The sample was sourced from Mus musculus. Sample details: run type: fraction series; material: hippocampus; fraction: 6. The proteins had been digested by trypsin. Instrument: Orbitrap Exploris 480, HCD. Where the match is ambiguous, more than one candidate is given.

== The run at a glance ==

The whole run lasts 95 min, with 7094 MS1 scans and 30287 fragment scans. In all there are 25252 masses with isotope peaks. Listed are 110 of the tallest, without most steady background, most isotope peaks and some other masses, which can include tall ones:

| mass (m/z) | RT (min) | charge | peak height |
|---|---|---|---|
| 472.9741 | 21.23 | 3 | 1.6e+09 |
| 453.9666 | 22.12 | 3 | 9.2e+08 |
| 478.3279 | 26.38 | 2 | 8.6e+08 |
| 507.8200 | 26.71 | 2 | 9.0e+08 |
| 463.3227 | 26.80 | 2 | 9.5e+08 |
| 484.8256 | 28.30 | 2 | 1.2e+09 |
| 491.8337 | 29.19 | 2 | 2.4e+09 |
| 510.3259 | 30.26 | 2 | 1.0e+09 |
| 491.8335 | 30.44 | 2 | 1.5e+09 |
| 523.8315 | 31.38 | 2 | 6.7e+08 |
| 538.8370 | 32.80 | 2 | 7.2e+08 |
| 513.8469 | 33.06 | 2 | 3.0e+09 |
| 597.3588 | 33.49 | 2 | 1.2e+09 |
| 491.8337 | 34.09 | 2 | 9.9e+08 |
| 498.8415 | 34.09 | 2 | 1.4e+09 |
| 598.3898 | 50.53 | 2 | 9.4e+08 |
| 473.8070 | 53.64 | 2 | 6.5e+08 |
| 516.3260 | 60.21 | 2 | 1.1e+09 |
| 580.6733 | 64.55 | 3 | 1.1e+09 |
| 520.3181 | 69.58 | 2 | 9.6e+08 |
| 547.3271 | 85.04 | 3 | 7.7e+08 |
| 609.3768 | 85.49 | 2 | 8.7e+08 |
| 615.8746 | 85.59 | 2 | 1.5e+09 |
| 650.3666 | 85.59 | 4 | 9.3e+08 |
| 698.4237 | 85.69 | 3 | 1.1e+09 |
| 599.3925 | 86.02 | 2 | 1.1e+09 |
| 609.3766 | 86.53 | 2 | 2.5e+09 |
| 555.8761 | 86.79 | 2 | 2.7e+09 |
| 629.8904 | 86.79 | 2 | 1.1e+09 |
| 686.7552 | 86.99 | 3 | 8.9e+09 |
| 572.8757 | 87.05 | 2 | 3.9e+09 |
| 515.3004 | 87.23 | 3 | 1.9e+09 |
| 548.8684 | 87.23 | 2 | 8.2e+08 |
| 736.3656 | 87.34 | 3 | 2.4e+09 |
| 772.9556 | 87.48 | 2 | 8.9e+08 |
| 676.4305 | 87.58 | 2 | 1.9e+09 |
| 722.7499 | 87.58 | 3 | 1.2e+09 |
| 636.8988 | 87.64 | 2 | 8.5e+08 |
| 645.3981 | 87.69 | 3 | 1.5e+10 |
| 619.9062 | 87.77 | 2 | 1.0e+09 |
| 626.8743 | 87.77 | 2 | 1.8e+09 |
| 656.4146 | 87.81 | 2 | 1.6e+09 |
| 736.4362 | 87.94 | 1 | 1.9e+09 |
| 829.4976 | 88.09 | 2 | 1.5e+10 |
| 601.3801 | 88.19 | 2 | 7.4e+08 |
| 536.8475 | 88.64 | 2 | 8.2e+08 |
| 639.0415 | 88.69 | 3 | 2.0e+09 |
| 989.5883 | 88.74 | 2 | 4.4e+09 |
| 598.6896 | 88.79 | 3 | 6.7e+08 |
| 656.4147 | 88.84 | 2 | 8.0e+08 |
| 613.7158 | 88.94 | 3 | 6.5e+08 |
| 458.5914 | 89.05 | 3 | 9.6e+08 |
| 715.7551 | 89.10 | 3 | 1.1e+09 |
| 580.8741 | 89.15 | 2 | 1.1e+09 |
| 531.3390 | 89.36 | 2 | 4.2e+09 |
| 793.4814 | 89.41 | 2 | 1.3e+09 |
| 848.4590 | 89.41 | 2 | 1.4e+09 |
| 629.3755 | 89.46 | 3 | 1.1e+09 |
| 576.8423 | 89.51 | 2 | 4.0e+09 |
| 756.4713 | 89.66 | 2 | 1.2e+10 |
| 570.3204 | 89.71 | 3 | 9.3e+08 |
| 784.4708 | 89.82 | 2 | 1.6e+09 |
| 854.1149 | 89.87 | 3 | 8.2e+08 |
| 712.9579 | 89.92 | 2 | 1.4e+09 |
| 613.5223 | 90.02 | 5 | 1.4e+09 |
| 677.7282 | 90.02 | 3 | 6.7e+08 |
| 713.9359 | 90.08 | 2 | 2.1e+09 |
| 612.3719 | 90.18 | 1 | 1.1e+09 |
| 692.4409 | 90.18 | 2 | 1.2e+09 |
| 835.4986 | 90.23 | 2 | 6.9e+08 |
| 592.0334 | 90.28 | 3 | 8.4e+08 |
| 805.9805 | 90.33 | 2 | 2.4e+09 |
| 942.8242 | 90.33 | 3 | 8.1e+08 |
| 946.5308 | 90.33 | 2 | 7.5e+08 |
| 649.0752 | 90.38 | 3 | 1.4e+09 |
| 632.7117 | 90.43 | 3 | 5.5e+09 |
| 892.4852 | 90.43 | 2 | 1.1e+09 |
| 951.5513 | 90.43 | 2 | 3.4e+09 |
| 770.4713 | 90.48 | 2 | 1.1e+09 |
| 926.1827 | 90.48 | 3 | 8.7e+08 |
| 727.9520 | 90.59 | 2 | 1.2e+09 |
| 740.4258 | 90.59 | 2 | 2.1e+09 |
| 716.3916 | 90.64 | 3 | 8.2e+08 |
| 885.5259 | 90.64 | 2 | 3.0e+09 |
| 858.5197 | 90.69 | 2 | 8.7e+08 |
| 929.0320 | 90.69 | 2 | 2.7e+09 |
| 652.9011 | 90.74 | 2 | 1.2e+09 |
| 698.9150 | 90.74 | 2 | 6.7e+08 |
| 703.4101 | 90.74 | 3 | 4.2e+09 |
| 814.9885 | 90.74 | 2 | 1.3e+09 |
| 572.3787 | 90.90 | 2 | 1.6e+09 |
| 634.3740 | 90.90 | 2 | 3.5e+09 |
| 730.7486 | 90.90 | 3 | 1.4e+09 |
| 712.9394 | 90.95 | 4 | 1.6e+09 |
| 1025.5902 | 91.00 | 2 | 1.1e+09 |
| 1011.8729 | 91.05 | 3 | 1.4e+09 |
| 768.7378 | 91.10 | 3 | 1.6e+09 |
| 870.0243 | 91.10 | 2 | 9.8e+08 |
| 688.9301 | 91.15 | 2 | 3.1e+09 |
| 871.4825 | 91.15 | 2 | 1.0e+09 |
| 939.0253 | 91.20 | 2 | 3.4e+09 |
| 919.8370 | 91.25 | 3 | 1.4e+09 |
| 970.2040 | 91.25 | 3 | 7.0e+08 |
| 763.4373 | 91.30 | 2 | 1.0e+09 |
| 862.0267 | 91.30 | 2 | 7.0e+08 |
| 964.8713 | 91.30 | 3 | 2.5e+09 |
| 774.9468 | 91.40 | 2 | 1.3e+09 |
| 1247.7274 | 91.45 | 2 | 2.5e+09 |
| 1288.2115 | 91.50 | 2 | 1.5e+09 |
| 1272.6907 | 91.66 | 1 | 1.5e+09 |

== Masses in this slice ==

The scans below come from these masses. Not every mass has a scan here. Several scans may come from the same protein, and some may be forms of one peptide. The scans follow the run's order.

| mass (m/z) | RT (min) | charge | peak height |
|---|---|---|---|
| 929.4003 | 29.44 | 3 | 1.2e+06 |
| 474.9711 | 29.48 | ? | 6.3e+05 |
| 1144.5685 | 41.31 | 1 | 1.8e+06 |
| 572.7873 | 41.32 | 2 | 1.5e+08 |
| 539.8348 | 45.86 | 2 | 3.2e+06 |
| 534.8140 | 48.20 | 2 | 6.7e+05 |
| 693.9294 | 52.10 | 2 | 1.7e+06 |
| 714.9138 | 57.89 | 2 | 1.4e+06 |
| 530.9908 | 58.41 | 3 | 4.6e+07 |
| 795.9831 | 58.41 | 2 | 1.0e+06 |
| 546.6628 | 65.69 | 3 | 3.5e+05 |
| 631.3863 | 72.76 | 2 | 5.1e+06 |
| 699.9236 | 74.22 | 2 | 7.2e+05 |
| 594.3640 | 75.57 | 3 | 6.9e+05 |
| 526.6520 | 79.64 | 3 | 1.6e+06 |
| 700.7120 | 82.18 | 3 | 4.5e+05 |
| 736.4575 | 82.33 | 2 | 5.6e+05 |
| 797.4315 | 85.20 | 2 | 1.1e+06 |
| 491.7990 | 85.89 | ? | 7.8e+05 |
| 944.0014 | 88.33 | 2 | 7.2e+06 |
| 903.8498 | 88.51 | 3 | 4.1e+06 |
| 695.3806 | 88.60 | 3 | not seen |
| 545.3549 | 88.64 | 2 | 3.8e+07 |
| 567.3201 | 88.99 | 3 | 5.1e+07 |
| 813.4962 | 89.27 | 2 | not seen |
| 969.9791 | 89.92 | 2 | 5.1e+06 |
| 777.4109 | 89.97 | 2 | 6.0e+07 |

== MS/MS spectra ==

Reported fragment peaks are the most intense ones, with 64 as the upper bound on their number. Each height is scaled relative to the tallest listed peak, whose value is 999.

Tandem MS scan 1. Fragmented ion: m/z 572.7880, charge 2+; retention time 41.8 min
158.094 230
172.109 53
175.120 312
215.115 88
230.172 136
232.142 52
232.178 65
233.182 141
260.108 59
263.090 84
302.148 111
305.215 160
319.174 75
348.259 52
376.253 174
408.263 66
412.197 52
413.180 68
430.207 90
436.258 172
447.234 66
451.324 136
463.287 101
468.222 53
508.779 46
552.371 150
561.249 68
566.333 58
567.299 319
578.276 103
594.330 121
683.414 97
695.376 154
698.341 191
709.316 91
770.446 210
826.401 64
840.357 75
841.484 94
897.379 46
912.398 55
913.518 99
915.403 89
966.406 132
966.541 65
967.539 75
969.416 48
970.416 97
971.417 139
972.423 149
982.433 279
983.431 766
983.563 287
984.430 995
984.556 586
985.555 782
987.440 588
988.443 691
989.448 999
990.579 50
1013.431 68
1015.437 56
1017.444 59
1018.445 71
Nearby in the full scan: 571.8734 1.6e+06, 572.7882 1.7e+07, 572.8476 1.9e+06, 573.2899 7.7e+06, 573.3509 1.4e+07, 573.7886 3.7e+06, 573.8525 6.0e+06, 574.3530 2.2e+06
Proposed sequence: [TMTpro]-MMMQSGR, probability 0.99
Peak annotations: 158.094 is y1-NH3 | 175.120 is y1 | 215.115 is y2-NH3 | 232.142 is y2 | 302.148 is y3-NH3 | 305.215 is cleaved tag | 319.174 is y3 | 408.263 is a1 | 430.207 is y4-NH3 | 436.258 is b1 | 447.234 is y4 | 561.249 is y5-NH3 | 567.299 is b2 | 578.276 is y5 | 698.341 is b3 | 709.316 is y6 | 826.401 is b4

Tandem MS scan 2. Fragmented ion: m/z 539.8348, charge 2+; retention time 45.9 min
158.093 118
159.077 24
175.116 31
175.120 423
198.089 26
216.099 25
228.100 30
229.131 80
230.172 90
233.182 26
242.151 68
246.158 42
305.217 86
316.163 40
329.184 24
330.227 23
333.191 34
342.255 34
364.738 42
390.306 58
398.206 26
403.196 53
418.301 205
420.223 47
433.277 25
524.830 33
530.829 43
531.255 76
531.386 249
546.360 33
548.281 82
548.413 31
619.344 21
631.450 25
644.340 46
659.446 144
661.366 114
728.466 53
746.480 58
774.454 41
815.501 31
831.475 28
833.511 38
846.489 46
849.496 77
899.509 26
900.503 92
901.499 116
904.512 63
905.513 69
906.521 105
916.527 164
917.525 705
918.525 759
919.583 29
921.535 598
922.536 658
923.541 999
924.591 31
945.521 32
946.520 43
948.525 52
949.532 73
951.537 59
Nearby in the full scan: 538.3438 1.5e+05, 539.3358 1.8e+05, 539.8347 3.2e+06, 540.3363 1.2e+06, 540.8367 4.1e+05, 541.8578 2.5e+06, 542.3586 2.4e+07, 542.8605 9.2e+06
Proposed sequence: [TMTpro]-LLQSSAR, probability 0.99
Peak annotations: 158.093 is y1-NH3 | 175.120 is y1 | 229.131 is y2-NH3 | 246.158 is y2 | 305.217 is cleaved tag | 316.163 is y3-NH3 | 329.184 is LQS internal | 333.191 is y3 | 390.306 is a1 | 403.196 is y4-NH3 | 418.301 is b1 | 420.223 is y4 | 530.829 is p-H2O++ | 531.255 is y5-NH3 | 531.386 is b2 | 548.281 is y5 | 631.450 is a3 | 644.340 is y6-NH3 | 659.446 is b3 | 661.366 is y6 | 728.466 is b4-H2O | 746.480 is b4 | 815.501 is b5-H2O | 833.511 is b5

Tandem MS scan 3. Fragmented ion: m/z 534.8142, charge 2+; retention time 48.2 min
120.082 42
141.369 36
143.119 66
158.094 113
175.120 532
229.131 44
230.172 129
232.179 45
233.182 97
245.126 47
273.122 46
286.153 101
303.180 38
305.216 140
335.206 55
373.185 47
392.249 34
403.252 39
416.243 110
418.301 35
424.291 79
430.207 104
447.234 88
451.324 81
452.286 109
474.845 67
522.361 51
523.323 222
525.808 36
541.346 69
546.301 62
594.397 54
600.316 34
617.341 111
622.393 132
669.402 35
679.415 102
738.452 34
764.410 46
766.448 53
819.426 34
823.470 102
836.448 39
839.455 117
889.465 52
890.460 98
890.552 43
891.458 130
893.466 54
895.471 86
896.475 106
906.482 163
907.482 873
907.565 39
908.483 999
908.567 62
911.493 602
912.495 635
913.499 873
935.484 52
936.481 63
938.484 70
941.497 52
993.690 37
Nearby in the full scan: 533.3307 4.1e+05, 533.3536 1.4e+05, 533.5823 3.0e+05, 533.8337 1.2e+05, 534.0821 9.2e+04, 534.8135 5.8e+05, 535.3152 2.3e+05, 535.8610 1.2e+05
Proposed sequence: [TMTpro]-FAVGSGAR, probability 0.99
Peak annotations: 120.082 is immonium F | 158.094 is y1-NH3 | 175.120 is y1 | 229.131 is y2-NH3 | 273.122 is GSGA internal | 286.153 is y3-NH3 | 303.180 is y3 | 305.216 is cleaved tag | 373.185 is y4-NH3 | 424.291 is a1 | 430.207 is y5-NH3 | 447.234 is y5 | 452.286 is b1 | 523.323 is b2 | 525.808 is p-H2O++ | 546.301 is y6 | 594.397 is a3 | 600.316 is y7-NH3 | 617.341 is y7 | 622.393 is b3 | 679.415 is b4 | 738.452 is a5 | 766.448 is b5 | 823.470 is b6

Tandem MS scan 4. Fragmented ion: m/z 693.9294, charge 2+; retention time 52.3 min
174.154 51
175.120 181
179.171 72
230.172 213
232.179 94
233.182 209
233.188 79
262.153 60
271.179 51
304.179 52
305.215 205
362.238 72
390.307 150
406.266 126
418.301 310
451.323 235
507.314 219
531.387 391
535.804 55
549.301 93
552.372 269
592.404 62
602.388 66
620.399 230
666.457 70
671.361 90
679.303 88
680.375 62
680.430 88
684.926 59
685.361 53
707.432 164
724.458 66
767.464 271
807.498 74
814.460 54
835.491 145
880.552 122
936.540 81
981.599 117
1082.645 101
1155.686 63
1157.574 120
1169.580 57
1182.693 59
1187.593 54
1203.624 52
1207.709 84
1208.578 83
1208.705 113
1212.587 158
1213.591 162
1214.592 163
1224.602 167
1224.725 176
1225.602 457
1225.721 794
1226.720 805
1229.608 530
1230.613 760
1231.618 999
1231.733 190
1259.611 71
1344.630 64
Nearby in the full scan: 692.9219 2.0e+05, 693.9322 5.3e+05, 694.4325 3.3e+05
Proposed sequence: [TMTpro]-TTLSQTK[TMTpro], probability 0.99
Peak annotations: 305.215 is cleaved tag | 406.266 is b1 | 451.323 is y1 | 507.314 is b2 | 552.372 is y2 | 592.404 is a3 | 602.388 is b3-H2O | 620.399 is b3 | 680.430 is y3 | 684.926 is p-H2O++ | 707.432 is b4 | 767.464 is y4 | 807.498 is a5 | 835.491 is b5 | 880.552 is y5 | 936.540 is b6 | 981.599 is y6

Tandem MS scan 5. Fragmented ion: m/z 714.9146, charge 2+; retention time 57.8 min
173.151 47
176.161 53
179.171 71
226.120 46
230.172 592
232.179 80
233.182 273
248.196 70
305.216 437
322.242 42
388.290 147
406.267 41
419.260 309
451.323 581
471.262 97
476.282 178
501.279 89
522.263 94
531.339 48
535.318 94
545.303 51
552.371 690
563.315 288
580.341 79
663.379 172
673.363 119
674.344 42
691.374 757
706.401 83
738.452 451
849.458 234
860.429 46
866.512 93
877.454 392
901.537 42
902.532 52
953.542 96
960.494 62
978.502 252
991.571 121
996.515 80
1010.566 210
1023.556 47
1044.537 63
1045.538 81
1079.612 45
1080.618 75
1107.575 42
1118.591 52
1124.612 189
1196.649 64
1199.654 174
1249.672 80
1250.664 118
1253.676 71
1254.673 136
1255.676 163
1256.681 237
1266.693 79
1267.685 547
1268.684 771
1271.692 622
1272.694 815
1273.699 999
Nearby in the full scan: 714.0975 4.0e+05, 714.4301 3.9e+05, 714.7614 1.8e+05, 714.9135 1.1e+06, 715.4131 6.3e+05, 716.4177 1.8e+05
Proposed sequence: [TMTpro]-NGSQWTK[TMTpro], probability 0.99
Peak annotations: 305.216 is cleaved tag | 419.260 is b1 | 451.323 is y1 | 476.282 is b2 | 535.318 is a3 | 545.303 is b3-H2O | 552.371 is y2 | 563.315 is b3 | 663.379 is a4 | 673.363 is b4-H2O | 674.344 is b4-NH3 | 691.374 is b4 | 706.401 is p-NH3++ | 738.452 is y3 | 849.458 is a5 | 860.429 is b5-NH3 | 866.512 is y4 | 877.454 is b5 | 953.542 is y5 | 960.494 is b6-H2O | 978.502 is b6 | 1010.566 is y6

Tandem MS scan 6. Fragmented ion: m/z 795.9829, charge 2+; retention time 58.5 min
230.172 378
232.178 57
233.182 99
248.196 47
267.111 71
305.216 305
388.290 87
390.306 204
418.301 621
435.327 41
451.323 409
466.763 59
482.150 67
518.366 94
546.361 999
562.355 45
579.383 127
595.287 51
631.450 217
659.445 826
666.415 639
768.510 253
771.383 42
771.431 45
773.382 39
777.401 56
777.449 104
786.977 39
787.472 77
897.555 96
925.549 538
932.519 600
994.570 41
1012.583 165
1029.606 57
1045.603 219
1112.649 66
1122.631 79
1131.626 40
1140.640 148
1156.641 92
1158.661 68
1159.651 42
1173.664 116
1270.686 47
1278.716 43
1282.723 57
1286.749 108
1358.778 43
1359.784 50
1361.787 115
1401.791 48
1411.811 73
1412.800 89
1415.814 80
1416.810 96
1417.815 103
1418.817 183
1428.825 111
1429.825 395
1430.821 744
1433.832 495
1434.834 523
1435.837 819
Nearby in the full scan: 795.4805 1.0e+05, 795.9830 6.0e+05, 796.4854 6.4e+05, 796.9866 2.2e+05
Proposed sequence: [TMTpro]-LQLHESQK[TMTpro], probability 0.98
Peak annotations: 267.111 is HE internal | 305.216 is cleaved tag | 390.306 is a1 | 418.301 is b1 | 451.323 is y1 | 466.763 is y5++ | 518.366 is a2 | 546.361 is b2 | 562.355 is y2-NH3 | 579.383 is y2 | 631.450 is a3 | 659.445 is b3 | 666.415 is y3 | 777.449 is y4-H2O | 786.977 is p-H2O++ | 787.472 is p-NH3++ | 897.555 is a5 | 925.549 is b5 | 932.519 is y5 | 994.570 is b6-H2O | 1012.583 is b6 | 1045.603 is y6 | 1112.649 is a7 | 1122.631 is b7-H2O | 1140.640 is b7 | 1156.641 is y7-NH3 | 1173.664 is y7

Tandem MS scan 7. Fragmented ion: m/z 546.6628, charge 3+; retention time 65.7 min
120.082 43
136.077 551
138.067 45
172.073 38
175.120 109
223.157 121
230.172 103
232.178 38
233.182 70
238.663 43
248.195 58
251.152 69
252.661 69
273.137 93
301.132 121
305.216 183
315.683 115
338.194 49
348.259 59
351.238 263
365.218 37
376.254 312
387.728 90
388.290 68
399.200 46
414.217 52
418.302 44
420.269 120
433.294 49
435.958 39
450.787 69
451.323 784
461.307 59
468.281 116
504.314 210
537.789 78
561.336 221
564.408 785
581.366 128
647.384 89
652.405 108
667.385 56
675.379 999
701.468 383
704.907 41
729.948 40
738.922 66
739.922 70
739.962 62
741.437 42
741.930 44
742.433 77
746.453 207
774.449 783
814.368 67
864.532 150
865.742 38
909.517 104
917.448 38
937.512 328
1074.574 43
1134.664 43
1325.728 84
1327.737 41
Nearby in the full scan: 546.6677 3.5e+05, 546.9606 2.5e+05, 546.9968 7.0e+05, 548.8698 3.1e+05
Proposed sequence: [TMTpro]-AQGNVYHLK[TMTpro], probability 0.99
Peak annotations: 136.077 is immonium Y | 172.073 is GN internal | 223.157 is HL-CO internal | 251.152 is HL internal | 273.137 is YH-CO internal | 301.132 is YH internal | 305.216 is cleaved tag | 348.259 is a1 | 351.238 is y3++ | 376.254 is b1 | 399.200 is QGNV internal | 414.217 is YHL internal | 451.323 is y1 | 504.314 is b2 | 537.789 is b7++ | 561.336 is b3 | 564.408 is y2 | 647.384 is a4 | 675.379 is b4 | 701.468 is y3 | 746.453 is a5 | 774.449 is b5 | 864.532 is y4 | 909.517 is a6 | 937.512 is b6 | 1074.574 is b7 | 1134.664 is y7

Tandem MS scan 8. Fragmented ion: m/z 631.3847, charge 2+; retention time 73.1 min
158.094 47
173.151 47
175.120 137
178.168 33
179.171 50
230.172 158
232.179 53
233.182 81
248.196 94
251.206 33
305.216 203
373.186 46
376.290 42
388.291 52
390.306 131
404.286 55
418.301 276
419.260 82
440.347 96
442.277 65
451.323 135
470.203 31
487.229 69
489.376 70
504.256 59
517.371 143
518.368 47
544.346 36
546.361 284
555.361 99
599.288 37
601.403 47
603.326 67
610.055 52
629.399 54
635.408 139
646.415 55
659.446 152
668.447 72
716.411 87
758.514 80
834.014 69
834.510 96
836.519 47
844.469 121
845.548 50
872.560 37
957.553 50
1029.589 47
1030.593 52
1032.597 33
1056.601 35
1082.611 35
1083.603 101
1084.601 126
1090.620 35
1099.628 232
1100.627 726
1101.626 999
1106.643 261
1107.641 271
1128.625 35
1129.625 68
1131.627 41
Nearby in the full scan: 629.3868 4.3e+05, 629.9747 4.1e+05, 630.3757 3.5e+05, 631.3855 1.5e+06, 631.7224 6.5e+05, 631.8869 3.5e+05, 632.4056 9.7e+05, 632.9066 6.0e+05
Proposed sequence: [TMTpro]-LQIVNNTR, probability 0.99
Peak annotations: 158.094 is y1-NH3 | 175.120 is y1 | 305.216 is cleaved tag | 373.186 is y3-NH3 | 390.306 is a1 | 418.301 is b1 | 487.229 is y4-NH3 | 504.256 is y4 | 518.368 is a2 | 546.361 is b2 | 603.326 is y5 | 659.446 is b3 | 716.411 is y6 | 758.514 is b4 | 844.469 is y7 | 872.560 is b5

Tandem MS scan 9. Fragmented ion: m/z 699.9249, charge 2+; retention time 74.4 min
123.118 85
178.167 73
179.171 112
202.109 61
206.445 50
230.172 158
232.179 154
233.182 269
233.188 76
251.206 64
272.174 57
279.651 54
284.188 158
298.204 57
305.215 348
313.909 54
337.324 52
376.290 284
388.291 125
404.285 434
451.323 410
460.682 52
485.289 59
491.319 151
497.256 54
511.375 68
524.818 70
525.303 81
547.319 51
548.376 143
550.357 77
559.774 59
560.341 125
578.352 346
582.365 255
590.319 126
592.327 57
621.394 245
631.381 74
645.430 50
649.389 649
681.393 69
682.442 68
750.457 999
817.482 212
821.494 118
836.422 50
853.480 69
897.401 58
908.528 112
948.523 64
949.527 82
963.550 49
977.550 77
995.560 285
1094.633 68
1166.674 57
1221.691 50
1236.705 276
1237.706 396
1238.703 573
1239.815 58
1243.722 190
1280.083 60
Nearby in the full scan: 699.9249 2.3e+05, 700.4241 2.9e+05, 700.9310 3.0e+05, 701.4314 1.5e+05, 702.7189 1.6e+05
Proposed sequence: [TMTpro]-VSSAPAMK[TMTpro], probability 0.99
Peak annotations: 305.215 is cleaved tag | 376.290 is a1 | 404.285 is b1 | 451.323 is y1 | 491.319 is b2 | 550.357 is a3 | 560.341 is b3-H2O | 578.352 is b3 | 582.365 is y2 | 621.394 is a4 | 631.381 is b4-H2O | 649.389 is b4 | 750.457 is y4 | 817.482 is b6 | 821.494 is y5 | 908.528 is y6 | 948.523 is b7 | 977.550 is y7-H2O | 995.560 is y7

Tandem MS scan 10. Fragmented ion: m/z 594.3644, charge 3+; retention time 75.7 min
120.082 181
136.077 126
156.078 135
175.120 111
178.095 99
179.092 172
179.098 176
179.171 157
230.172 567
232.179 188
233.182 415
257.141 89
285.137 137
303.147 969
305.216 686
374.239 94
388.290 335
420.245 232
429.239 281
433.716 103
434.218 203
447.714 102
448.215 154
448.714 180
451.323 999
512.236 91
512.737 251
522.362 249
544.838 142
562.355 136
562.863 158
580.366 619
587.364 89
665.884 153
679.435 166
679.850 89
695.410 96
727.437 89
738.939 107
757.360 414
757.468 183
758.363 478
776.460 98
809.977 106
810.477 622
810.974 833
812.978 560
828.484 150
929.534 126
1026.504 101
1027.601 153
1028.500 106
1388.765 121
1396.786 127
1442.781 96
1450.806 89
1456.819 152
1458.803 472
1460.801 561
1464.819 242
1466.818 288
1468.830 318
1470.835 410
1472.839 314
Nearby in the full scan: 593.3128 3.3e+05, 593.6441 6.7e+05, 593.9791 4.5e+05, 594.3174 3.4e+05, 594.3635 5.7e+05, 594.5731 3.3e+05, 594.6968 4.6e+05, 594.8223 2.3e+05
Proposed sequence: [TMTpro]-DK[TMTpro]TTFEK[TMTpro], probability 0.98
Peak annotations: 120.082 is immonium F | 305.216 is cleaved tag | 420.245 is b1 | 451.323 is y1 | 562.355 is y2-H2O | 580.366 is y2 | 665.884 is b6++ | 727.437 is y3 | 810.477 is y4-H2O | 828.484 is y4 | 929.534 is y5

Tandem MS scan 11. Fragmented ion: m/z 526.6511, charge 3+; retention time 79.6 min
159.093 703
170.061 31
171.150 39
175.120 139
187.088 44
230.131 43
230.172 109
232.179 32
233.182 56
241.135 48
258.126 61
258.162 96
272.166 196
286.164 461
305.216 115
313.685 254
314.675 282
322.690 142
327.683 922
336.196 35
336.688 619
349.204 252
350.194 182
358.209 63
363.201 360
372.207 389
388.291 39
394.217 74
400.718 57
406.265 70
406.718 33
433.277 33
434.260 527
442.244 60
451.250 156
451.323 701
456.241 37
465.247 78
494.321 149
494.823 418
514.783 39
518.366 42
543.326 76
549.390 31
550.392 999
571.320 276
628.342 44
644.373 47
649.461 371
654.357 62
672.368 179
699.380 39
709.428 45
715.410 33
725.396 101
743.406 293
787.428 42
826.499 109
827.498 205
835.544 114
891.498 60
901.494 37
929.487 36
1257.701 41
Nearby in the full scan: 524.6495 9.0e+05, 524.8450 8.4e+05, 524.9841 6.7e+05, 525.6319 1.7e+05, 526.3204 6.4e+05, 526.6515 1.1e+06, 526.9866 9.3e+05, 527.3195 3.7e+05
Proposed sequence: [TMTpro]-EHTAWVVK[TMTpro], probability 0.99
Peak annotations: 159.093 is immonium W | 230.131 is AW-CO internal | 258.126 is AW internal | 286.164 is b2++ | 305.216 is cleaved tag | 327.683 is b3-H2O++ | 336.688 is b3++ | 363.201 is b4-H2O++ | 372.207 is b4++ | 406.265 is a1 | 434.260 is b1 | 451.323 is y1 | 456.241 is b5-H2O++ | 465.247 is b5++ | 514.783 is b6++ | 543.326 is a2 | 550.392 is y2 | 571.320 is b2 | 644.373 is a3 | 649.461 is y3 | 654.357 is b3-H2O | 672.368 is b3 | 715.410 is a4 | 725.396 is b4-H2O | 743.406 is b4 | 835.544 is y4 | 901.494 is a5 | 929.487 is b5

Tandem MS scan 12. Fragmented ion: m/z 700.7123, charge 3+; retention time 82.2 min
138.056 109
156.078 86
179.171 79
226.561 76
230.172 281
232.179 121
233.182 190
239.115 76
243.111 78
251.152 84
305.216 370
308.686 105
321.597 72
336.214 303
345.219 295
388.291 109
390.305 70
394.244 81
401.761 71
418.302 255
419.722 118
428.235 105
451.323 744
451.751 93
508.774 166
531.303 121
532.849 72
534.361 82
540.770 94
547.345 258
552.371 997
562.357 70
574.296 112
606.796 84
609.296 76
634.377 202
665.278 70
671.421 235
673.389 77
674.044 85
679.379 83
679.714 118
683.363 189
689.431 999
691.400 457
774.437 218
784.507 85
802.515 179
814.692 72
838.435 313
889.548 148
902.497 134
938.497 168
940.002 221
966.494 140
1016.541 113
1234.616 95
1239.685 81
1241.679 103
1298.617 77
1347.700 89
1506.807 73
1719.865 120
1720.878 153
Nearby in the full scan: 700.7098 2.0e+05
Proposed sequence: [TMTpro]-LESGM[Oxidation]QNMSIHTK[TMTpro], probability 0.99
Peak annotations: 239.115 is HT internal | 243.111 is QN internal | 251.152 is IH internal | 305.216 is cleaved tag | 336.214 is y3-H2O++ | 345.219 is y3++ | 390.305 is a1 | 401.761 is y4++ | 418.302 is b1 | 451.323 is y1 | 534.361 is y2-H2O | 547.345 is b2 | 552.371 is y2 | 634.377 is b3 | 671.421 is y3-H2O | 673.389 is b4-H2O | 679.379 is p-CH4SO+++ | 679.714 is p-CH4SO+++ isotope | 689.431 is y3 | 691.400 is b4 | 774.437 is b5-CH4SO | 784.507 is y4-H2O | 802.515 is y4 | 838.435 is b5 | 889.548 is y5 | 902.497 is b6-CH4SO | 938.497 is a6 | 966.494 is b6 | 1016.541 is b7-CH4SO | 1234.616 is b9-CH4SO | 1298.617 is b9 | 1347.700 is b10-CH4SO

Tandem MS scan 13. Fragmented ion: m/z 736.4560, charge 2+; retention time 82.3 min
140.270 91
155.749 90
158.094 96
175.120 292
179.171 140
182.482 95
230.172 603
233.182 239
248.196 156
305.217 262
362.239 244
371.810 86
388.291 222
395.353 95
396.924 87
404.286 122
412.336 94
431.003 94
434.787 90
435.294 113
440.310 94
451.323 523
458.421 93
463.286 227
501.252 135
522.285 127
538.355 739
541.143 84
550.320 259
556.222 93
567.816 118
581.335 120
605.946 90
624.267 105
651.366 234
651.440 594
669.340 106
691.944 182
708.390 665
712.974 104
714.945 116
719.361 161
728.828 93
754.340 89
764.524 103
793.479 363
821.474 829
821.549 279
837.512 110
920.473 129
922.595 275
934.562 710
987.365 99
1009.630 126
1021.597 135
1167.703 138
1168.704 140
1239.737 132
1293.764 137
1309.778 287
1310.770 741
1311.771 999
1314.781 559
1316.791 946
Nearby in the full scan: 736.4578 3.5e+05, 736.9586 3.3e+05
Proposed sequence: [TMTpro]-GTSTGIISK[TMTpro], probability 0.99
Peak annotations: 305.217 is cleaved tag | 362.239 is b1 | 435.294 is a2 | 451.323 is y1 | 463.286 is b2 | 538.355 is y2 | 550.320 is b3 | 651.366 is b4 | 651.440 is y3 | 708.390 is b5 | 764.524 is y4 | 793.479 is a6 | 821.474 is b6 | 821.549 is y5 | 922.595 is y6 | 934.562 is b7 | 1009.630 is y7 | 1021.597 is b8

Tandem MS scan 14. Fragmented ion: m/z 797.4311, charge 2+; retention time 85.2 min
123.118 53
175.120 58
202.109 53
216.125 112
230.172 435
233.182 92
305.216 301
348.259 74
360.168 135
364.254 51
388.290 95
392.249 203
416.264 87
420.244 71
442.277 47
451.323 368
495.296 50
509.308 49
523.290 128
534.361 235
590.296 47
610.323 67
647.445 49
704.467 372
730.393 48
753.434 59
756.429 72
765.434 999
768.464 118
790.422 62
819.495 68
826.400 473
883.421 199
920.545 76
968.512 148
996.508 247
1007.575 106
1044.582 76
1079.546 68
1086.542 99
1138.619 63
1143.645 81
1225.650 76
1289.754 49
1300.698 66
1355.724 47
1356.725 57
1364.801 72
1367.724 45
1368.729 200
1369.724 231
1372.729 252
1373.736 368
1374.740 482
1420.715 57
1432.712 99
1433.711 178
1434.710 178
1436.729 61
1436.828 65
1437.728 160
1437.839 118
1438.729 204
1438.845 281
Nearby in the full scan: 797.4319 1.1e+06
Proposed sequence: [TMTpro]-SMSTDGLM[Oxidation]K[TMTpro], probability 0.99
Peak annotations: 305.216 is cleaved tag | 364.254 is a1 | 392.249 is b1 | 451.323 is y1 | 495.296 is a2 | 523.290 is b2 | 534.361 is y2-CH4SO | 610.323 is b3 | 647.445 is y3-CH4SO | 704.467 is y4-CH4SO | 765.434 is p-CH4SO++ | 768.464 is y4 | 819.495 is y5-CH4SO | 826.400 is b5 | 883.421 is b6 | 920.545 is y6-CH4SO | 968.512 is a7 | 996.508 is b7 | 1007.575 is y7-CH4SO | 1079.546 is b8-CH4SO | 1138.619 is y8-CH4SO

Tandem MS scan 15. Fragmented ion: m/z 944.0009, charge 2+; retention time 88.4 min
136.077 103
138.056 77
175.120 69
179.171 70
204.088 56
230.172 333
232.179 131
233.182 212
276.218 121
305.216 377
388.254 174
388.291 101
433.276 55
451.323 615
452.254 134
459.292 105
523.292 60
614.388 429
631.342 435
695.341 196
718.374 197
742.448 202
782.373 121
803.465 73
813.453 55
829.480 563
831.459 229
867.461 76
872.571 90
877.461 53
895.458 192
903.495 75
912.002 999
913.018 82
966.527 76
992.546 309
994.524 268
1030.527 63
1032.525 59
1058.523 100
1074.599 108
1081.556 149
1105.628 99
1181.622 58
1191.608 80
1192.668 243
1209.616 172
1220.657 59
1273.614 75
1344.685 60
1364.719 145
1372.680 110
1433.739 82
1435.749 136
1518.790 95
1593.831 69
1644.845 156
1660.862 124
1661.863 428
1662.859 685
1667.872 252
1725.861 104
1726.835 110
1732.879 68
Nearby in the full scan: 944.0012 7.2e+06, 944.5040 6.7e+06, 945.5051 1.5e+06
Proposed sequence: [TMTpro]-M[Oxidation]AGDSLYSQYK[TMTpro], probability 0.99
Peak annotations: 136.077 is immonium Y | 305.216 is cleaved tag | 451.323 is y1 | 452.254 is b1 | 459.292 is b2-CH4SO | 523.292 is b2 | 614.388 is y2 | 631.342 is b4-CH4SO | 695.341 is b4 | 718.374 is y10++ | 742.448 is y3 | 782.373 is b5 | 829.480 is y4 | 831.459 is b6-CH4SO | 867.461 is a6 | 895.458 is b6 | 912.002 is p-CH4SO++ | 992.546 is y5 | 994.524 is b7-CH4SO | 1030.527 is a7 | 1058.523 is b7 | 1081.556 is b8-CH4SO | 1105.628 is y6 | 1192.668 is y7 | 1209.616 is b9-CH4SO | 1273.614 is b9 | 1364.719 is y9 | 1372.680 is b10-CH4SO | 1435.749 is y10

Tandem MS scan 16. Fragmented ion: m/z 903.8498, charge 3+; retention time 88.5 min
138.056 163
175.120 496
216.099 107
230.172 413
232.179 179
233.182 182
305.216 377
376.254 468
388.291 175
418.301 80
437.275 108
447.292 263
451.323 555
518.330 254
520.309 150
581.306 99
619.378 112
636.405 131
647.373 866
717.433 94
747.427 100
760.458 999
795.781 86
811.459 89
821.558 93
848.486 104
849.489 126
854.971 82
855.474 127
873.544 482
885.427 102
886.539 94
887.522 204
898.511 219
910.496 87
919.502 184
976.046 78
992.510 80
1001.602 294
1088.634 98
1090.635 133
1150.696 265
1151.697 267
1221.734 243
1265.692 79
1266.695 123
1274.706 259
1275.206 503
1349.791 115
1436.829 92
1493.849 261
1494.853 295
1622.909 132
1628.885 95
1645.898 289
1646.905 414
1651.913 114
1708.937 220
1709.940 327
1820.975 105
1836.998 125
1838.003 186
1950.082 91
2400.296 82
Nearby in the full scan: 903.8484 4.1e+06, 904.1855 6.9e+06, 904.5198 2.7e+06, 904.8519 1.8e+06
Proposed sequence: [TMTpro]-AAAELLQSQGSQAGGSQTLK[TMTpro]R, probability 0.99
Peak annotations: 175.120 is y1 | 216.099 is QS internal | 305.216 is cleaved tag | 376.254 is b1 | 447.292 is b2 | 518.330 is b3 | 619.378 is a4 | 647.373 is b4 | 747.427 is y12++ | 760.458 is b5 | 811.459 is y13++ | 821.558 is y4 | 854.971 is y14++ | 855.474 is y14++ isotope | 873.544 is b6 | 910.496 is y15-NH3++ | 1001.602 is b7 | 1088.634 is b8 | 1150.696 is y8 | 1151.697 is y8 isotope | 1221.734 is y9 | 1349.791 is y10 | 1436.829 is y11 | 1493.849 is y12 | 1494.853 is y12 isotope | 1708.937 is y14 | 1709.940 is y14 isotope | 1836.998 is y15 | 1838.003 is y15 isotope | 1950.082 is y16

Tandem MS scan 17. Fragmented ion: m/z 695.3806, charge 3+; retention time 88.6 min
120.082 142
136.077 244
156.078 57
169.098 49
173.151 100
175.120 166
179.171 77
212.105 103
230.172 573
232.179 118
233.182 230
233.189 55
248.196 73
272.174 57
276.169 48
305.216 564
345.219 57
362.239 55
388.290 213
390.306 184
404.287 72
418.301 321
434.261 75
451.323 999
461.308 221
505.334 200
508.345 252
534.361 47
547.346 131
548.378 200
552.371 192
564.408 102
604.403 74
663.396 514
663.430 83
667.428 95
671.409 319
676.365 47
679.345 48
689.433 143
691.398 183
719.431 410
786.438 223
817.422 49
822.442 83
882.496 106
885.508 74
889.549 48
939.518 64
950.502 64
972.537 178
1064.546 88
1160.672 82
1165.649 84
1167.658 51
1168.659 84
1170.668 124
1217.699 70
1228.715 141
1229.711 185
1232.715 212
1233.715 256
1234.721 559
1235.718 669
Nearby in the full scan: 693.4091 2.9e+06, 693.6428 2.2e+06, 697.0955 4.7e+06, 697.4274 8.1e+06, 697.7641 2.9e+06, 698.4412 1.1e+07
Against scan 12, this peptide measures about 16.00 Da lighter. The peaks in common include that scan's b1, b2, b4, y1, y2, y3, y3++ and y5. Shifted by that mass: scan 12's b5 to 822.442, b6 to 950.502.
Proposed sequence: [TMTpro]-LESGMQNMSIHTK[TMTpro], probability 0.99
Peak annotations: 305.216 is cleaved tag | 345.219 is y3++ | 390.306 is a1 | 418.301 is b1 | 451.323 is y1 | 534.361 is y2-H2O | 547.346 is b2 | 552.371 is y2 | 689.433 is y3 | 691.398 is b4 | 822.442 is b5 | 889.549 is y5 | 950.502 is b6 | 1064.546 is b7

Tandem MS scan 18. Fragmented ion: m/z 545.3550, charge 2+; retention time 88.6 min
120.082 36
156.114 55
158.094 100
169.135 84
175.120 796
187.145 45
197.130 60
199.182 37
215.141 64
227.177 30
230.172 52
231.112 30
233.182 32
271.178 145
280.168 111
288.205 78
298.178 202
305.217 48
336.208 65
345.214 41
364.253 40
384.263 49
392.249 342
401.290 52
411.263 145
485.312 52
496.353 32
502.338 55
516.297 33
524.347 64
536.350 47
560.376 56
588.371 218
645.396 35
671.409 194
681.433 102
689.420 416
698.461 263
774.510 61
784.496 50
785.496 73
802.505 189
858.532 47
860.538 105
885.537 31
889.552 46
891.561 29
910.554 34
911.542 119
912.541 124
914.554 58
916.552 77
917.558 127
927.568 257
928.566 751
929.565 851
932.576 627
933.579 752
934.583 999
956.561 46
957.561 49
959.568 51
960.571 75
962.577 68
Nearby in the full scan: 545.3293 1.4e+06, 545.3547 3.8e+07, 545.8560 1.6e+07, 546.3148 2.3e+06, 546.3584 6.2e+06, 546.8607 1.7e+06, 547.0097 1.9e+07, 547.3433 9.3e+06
Proposed sequence: [TMTpro]-SPVTLLR, probability 0.99
Peak annotations: 158.094 is y1-NH3 | 175.120 is y1 | 271.178 is y2-NH3 | 280.168 is PVT-H2O internal | 288.205 is y2 | 298.178 is PVT internal | 305.217 is cleaved tag | 364.253 is a1 | 384.263 is y3-NH3 | 392.249 is b1 | 401.290 is y3 | 411.263 is PVTL internal | 485.312 is y4-NH3 | 502.338 is y4 | 524.347 is PVTLL internal | 536.350 is p-H2O++ | 560.376 is a3 | 588.371 is b3 | 671.409 is b4-H2O | 681.433 is y6-NH3 | 689.420 is b4 | 698.461 is y6 | 774.510 is a5 | 784.496 is b5-H2O | 802.505 is b5

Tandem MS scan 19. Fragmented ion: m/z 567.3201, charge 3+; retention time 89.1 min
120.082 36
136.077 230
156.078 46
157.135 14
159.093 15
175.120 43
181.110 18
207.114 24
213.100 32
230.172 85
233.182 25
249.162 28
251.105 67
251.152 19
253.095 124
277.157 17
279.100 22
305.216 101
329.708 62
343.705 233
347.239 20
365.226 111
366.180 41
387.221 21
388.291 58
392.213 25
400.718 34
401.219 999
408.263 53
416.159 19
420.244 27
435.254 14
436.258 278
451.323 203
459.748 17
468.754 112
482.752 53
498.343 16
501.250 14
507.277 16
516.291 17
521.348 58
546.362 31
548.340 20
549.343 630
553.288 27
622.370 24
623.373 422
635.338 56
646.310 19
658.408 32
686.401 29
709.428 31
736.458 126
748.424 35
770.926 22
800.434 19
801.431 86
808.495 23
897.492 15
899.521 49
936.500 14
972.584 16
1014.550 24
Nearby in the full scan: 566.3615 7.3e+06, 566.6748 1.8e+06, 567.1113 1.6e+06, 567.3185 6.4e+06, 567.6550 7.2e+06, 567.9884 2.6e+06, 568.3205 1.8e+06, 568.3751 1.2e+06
Proposed sequence: [TMTpro]-MLHDYIGDK[TMTpro], probability 0.99
Peak annotations: 136.077 is immonium Y | 249.162 is YI-CO internal | 251.105 is DY-CO internal | 251.152 is LH internal | 253.095 is HD internal | 277.157 is YI internal | 279.100 is DY internal | 305.216 is cleaved tag | 343.705 is b3++ | 366.180 is LHD internal | 392.213 is b4-H2O++ | 401.219 is b4++ | 408.263 is a1 | 416.159 is HDY internal | 436.258 is b1 | 451.323 is y1 | 482.752 is b5++ | 521.348 is a2 | 548.340 is y2-H2O | 549.343 is b2 | 623.373 is y3 | 658.408 is a3 | 686.401 is b3 | 736.458 is y4 | 801.431 is b4 | 899.521 is y5 | 1014.550 is y6

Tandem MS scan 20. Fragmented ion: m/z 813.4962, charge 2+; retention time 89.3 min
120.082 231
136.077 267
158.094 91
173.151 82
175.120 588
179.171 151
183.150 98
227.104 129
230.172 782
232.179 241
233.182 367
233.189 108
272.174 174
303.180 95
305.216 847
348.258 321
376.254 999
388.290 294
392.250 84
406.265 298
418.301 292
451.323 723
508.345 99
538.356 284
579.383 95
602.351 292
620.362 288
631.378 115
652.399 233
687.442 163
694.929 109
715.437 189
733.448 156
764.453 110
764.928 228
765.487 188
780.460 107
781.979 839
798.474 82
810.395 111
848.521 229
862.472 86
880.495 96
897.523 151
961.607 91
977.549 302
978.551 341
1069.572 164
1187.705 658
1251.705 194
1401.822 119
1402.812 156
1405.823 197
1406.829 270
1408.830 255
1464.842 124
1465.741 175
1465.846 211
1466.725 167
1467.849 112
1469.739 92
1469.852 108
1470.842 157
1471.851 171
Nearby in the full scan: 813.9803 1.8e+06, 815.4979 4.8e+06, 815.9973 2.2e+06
Proposed sequence: [TMTpro]-TVDLISNQK[TMTpro], probability 0.90
Peak annotations: 305.216 is cleaved tag | 406.265 is b1 | 451.323 is y1 | 579.383 is y2 | 602.351 is b3-H2O | 620.362 is b3 | 715.437 is b4-H2O | 733.448 is b4 | 780.460 is y4
Likely interfering peptide: [TMTpro]-APEIM[Oxidation]LNSK[TMTpro], charge 2, m/z 813.98; its peaks: 538.356 is y2 | 652.399 is y3 | 765.487 is y4 | 862.472 is b5 | 1251.705 is y8

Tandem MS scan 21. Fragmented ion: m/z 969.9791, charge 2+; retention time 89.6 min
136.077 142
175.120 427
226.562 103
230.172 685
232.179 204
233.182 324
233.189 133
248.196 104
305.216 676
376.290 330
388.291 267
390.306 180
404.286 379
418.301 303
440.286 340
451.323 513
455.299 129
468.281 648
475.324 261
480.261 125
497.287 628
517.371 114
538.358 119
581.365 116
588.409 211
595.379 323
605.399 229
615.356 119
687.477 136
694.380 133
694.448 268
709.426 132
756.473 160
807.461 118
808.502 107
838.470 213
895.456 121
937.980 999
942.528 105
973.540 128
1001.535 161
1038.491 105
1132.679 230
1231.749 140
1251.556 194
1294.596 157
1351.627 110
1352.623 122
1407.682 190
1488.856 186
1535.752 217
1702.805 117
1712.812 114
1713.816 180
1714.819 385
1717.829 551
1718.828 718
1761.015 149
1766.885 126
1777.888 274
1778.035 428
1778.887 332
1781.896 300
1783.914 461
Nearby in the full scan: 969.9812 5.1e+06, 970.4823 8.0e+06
Proposed sequence: [TMTpro]-YLGAEYM[Oxidation]QSVGNMR, probability 0.70 / [TMTpro]-YLGAEYMQSVGNM[Oxidation]R, probability 0.20
Peak annotations (top candidate): 136.077 is immonium Y | 175.120 is y1 | 305.216 is cleaved tag | 440.286 is a1 | 468.281 is b1 | 581.365 is b2 | 709.426 is b4 | 838.470 is b5 | 937.980 is p-CH4SO++ | 973.540 is a6 | 1001.535 is b6 | 1294.596 is y12-CH4SO | 1407.682 is y13-CH4SO

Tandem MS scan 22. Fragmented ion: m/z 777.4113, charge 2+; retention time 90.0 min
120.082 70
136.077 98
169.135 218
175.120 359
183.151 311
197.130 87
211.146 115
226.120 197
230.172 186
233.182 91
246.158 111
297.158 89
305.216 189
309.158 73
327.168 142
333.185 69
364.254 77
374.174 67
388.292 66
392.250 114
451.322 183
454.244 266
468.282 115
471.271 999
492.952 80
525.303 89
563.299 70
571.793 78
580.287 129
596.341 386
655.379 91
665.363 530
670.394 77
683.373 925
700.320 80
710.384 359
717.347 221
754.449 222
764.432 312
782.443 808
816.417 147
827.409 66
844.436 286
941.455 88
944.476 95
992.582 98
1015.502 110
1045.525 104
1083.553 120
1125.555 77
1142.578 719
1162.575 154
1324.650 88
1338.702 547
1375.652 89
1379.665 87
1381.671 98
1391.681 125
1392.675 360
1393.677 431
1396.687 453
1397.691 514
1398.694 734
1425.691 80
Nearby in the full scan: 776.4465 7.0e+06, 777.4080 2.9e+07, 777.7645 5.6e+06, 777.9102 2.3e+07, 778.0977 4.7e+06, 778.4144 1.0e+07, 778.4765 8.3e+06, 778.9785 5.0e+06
Proposed sequence: [TMTpro]-SFGNPFEPQAR, probability 0.99
Peak annotations: 120.082 is immonium F | 175.120 is y1 | 246.158 is y2 | 297.158 is PQA internal | 305.216 is cleaved tag | 364.254 is a1 | 374.174 is PFE internal | 392.250 is b1 | 454.244 is y4-NH3 | 471.271 is y4 | 596.341 is b3 | 710.384 is b4 | 827.409 is y7-NH3 | 844.436 is y7 | 941.455 is y8-NH3 | 1015.502 is y9 | 1083.553 is b7 | 1162.575 is y10

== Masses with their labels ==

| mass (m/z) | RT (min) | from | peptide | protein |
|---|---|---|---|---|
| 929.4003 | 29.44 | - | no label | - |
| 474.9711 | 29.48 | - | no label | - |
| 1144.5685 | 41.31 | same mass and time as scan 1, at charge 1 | [TMTpro]-MMMQSGR | Slc25a4 (or a close relative) |
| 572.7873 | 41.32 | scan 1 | [TMTpro]-MMMQSGR | Slc25a4 (or a close relative) |
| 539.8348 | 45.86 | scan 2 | [TMTpro]-LLQSSAR | Rptor |
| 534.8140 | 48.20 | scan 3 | [TMTpro]-FAVGSGAR | Arpc1a |
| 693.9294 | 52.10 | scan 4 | [TMTpro]-TTLSQTK[TMTpro] | Myo1b |
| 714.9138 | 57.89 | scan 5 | [TMTpro]-NGSQWTK[TMTpro] | Arpc1a |
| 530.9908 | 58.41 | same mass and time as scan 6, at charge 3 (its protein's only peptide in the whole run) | [TMTpro]-LQLHESQK[TMTpro] | Cttn (rests on one peptide) |
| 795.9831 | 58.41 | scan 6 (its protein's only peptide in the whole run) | [TMTpro]-LQLHESQK[TMTpro] | Cttn (rests on one peptide) |
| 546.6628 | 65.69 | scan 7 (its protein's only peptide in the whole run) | [TMTpro]-AQGNVYHLK[TMTpro] | Lmo4 (rests on one peptide) |
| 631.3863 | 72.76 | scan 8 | [TMTpro]-LQIVNNTR | Src |
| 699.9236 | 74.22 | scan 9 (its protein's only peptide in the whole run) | [TMTpro]-VSSAPAMK[TMTpro] | Synpo2 (rests on one peptide) |
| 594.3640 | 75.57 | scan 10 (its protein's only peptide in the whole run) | [TMTpro]-DK[TMTpro]TTFEK[TMTpro] | Ralgps1 (or a close relative) (rests on one peptide) |
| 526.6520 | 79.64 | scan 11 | [TMTpro]-EHTAWVVK[TMTpro] | Rptor |
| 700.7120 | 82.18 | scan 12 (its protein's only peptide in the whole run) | [TMTpro]-LESGM[Oxidation]QNMSIHTK[TMTpro] | Krt8 (or a close relative) (rests on one peptide) |
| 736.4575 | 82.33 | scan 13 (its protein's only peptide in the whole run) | [TMTpro]-GTSTGIISK[TMTpro] | Mark1 (rests on one peptide) |
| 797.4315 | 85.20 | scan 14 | [TMTpro]-SMSTDGLM[Oxidation]K[TMTpro] | Cs |
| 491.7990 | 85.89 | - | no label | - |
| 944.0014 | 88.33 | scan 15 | [TMTpro]-M[Oxidation]AGDSLYSQYK[TMTpro] | Ablim2 (or a close relative) |
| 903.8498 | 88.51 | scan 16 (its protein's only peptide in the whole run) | [TMTpro]-AAAELLQSQGSQAGGSQTLK[TMTpro]R | Septin6 (rests on one peptide) |
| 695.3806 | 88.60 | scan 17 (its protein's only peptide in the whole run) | [TMTpro]-LESGMQNMSIHTK[TMTpro] | Krt8 (or a close relative) (rests on one peptide) |
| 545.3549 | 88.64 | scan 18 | [TMTpro]-SPVTLLR | Tnpo3 (or a close relative) |
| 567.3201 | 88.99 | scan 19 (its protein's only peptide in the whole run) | [TMTpro]-MLHDYIGDK[TMTpro] | Npepps (rests on one peptide) |
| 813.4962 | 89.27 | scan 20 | [TMTpro]-TVDLISNQK[TMTpro] | Sptbn4 |
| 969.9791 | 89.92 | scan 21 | [TMTpro]-YLGAEYM[Oxidation]QSVGNMR (site uncertain) | Tf |
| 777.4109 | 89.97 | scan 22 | [TMTpro]-SFGNPFEPQAR | Camkk1 |

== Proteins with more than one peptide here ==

- Scans 2 and 11: 2 peptides of Regulatory-associated protein of mTOR (Rptor, Q8K4Q0). These scans cover residues 479-485 and 1209-1216 of its 1335 residues.
- Scans 3 and 5: 2 peptides of Actin-related protein 2/3 complex subunit 1A (Arpc1a, Q9R0Q6). These scans cover residues 38-44 and 111-118 of its 370 residues.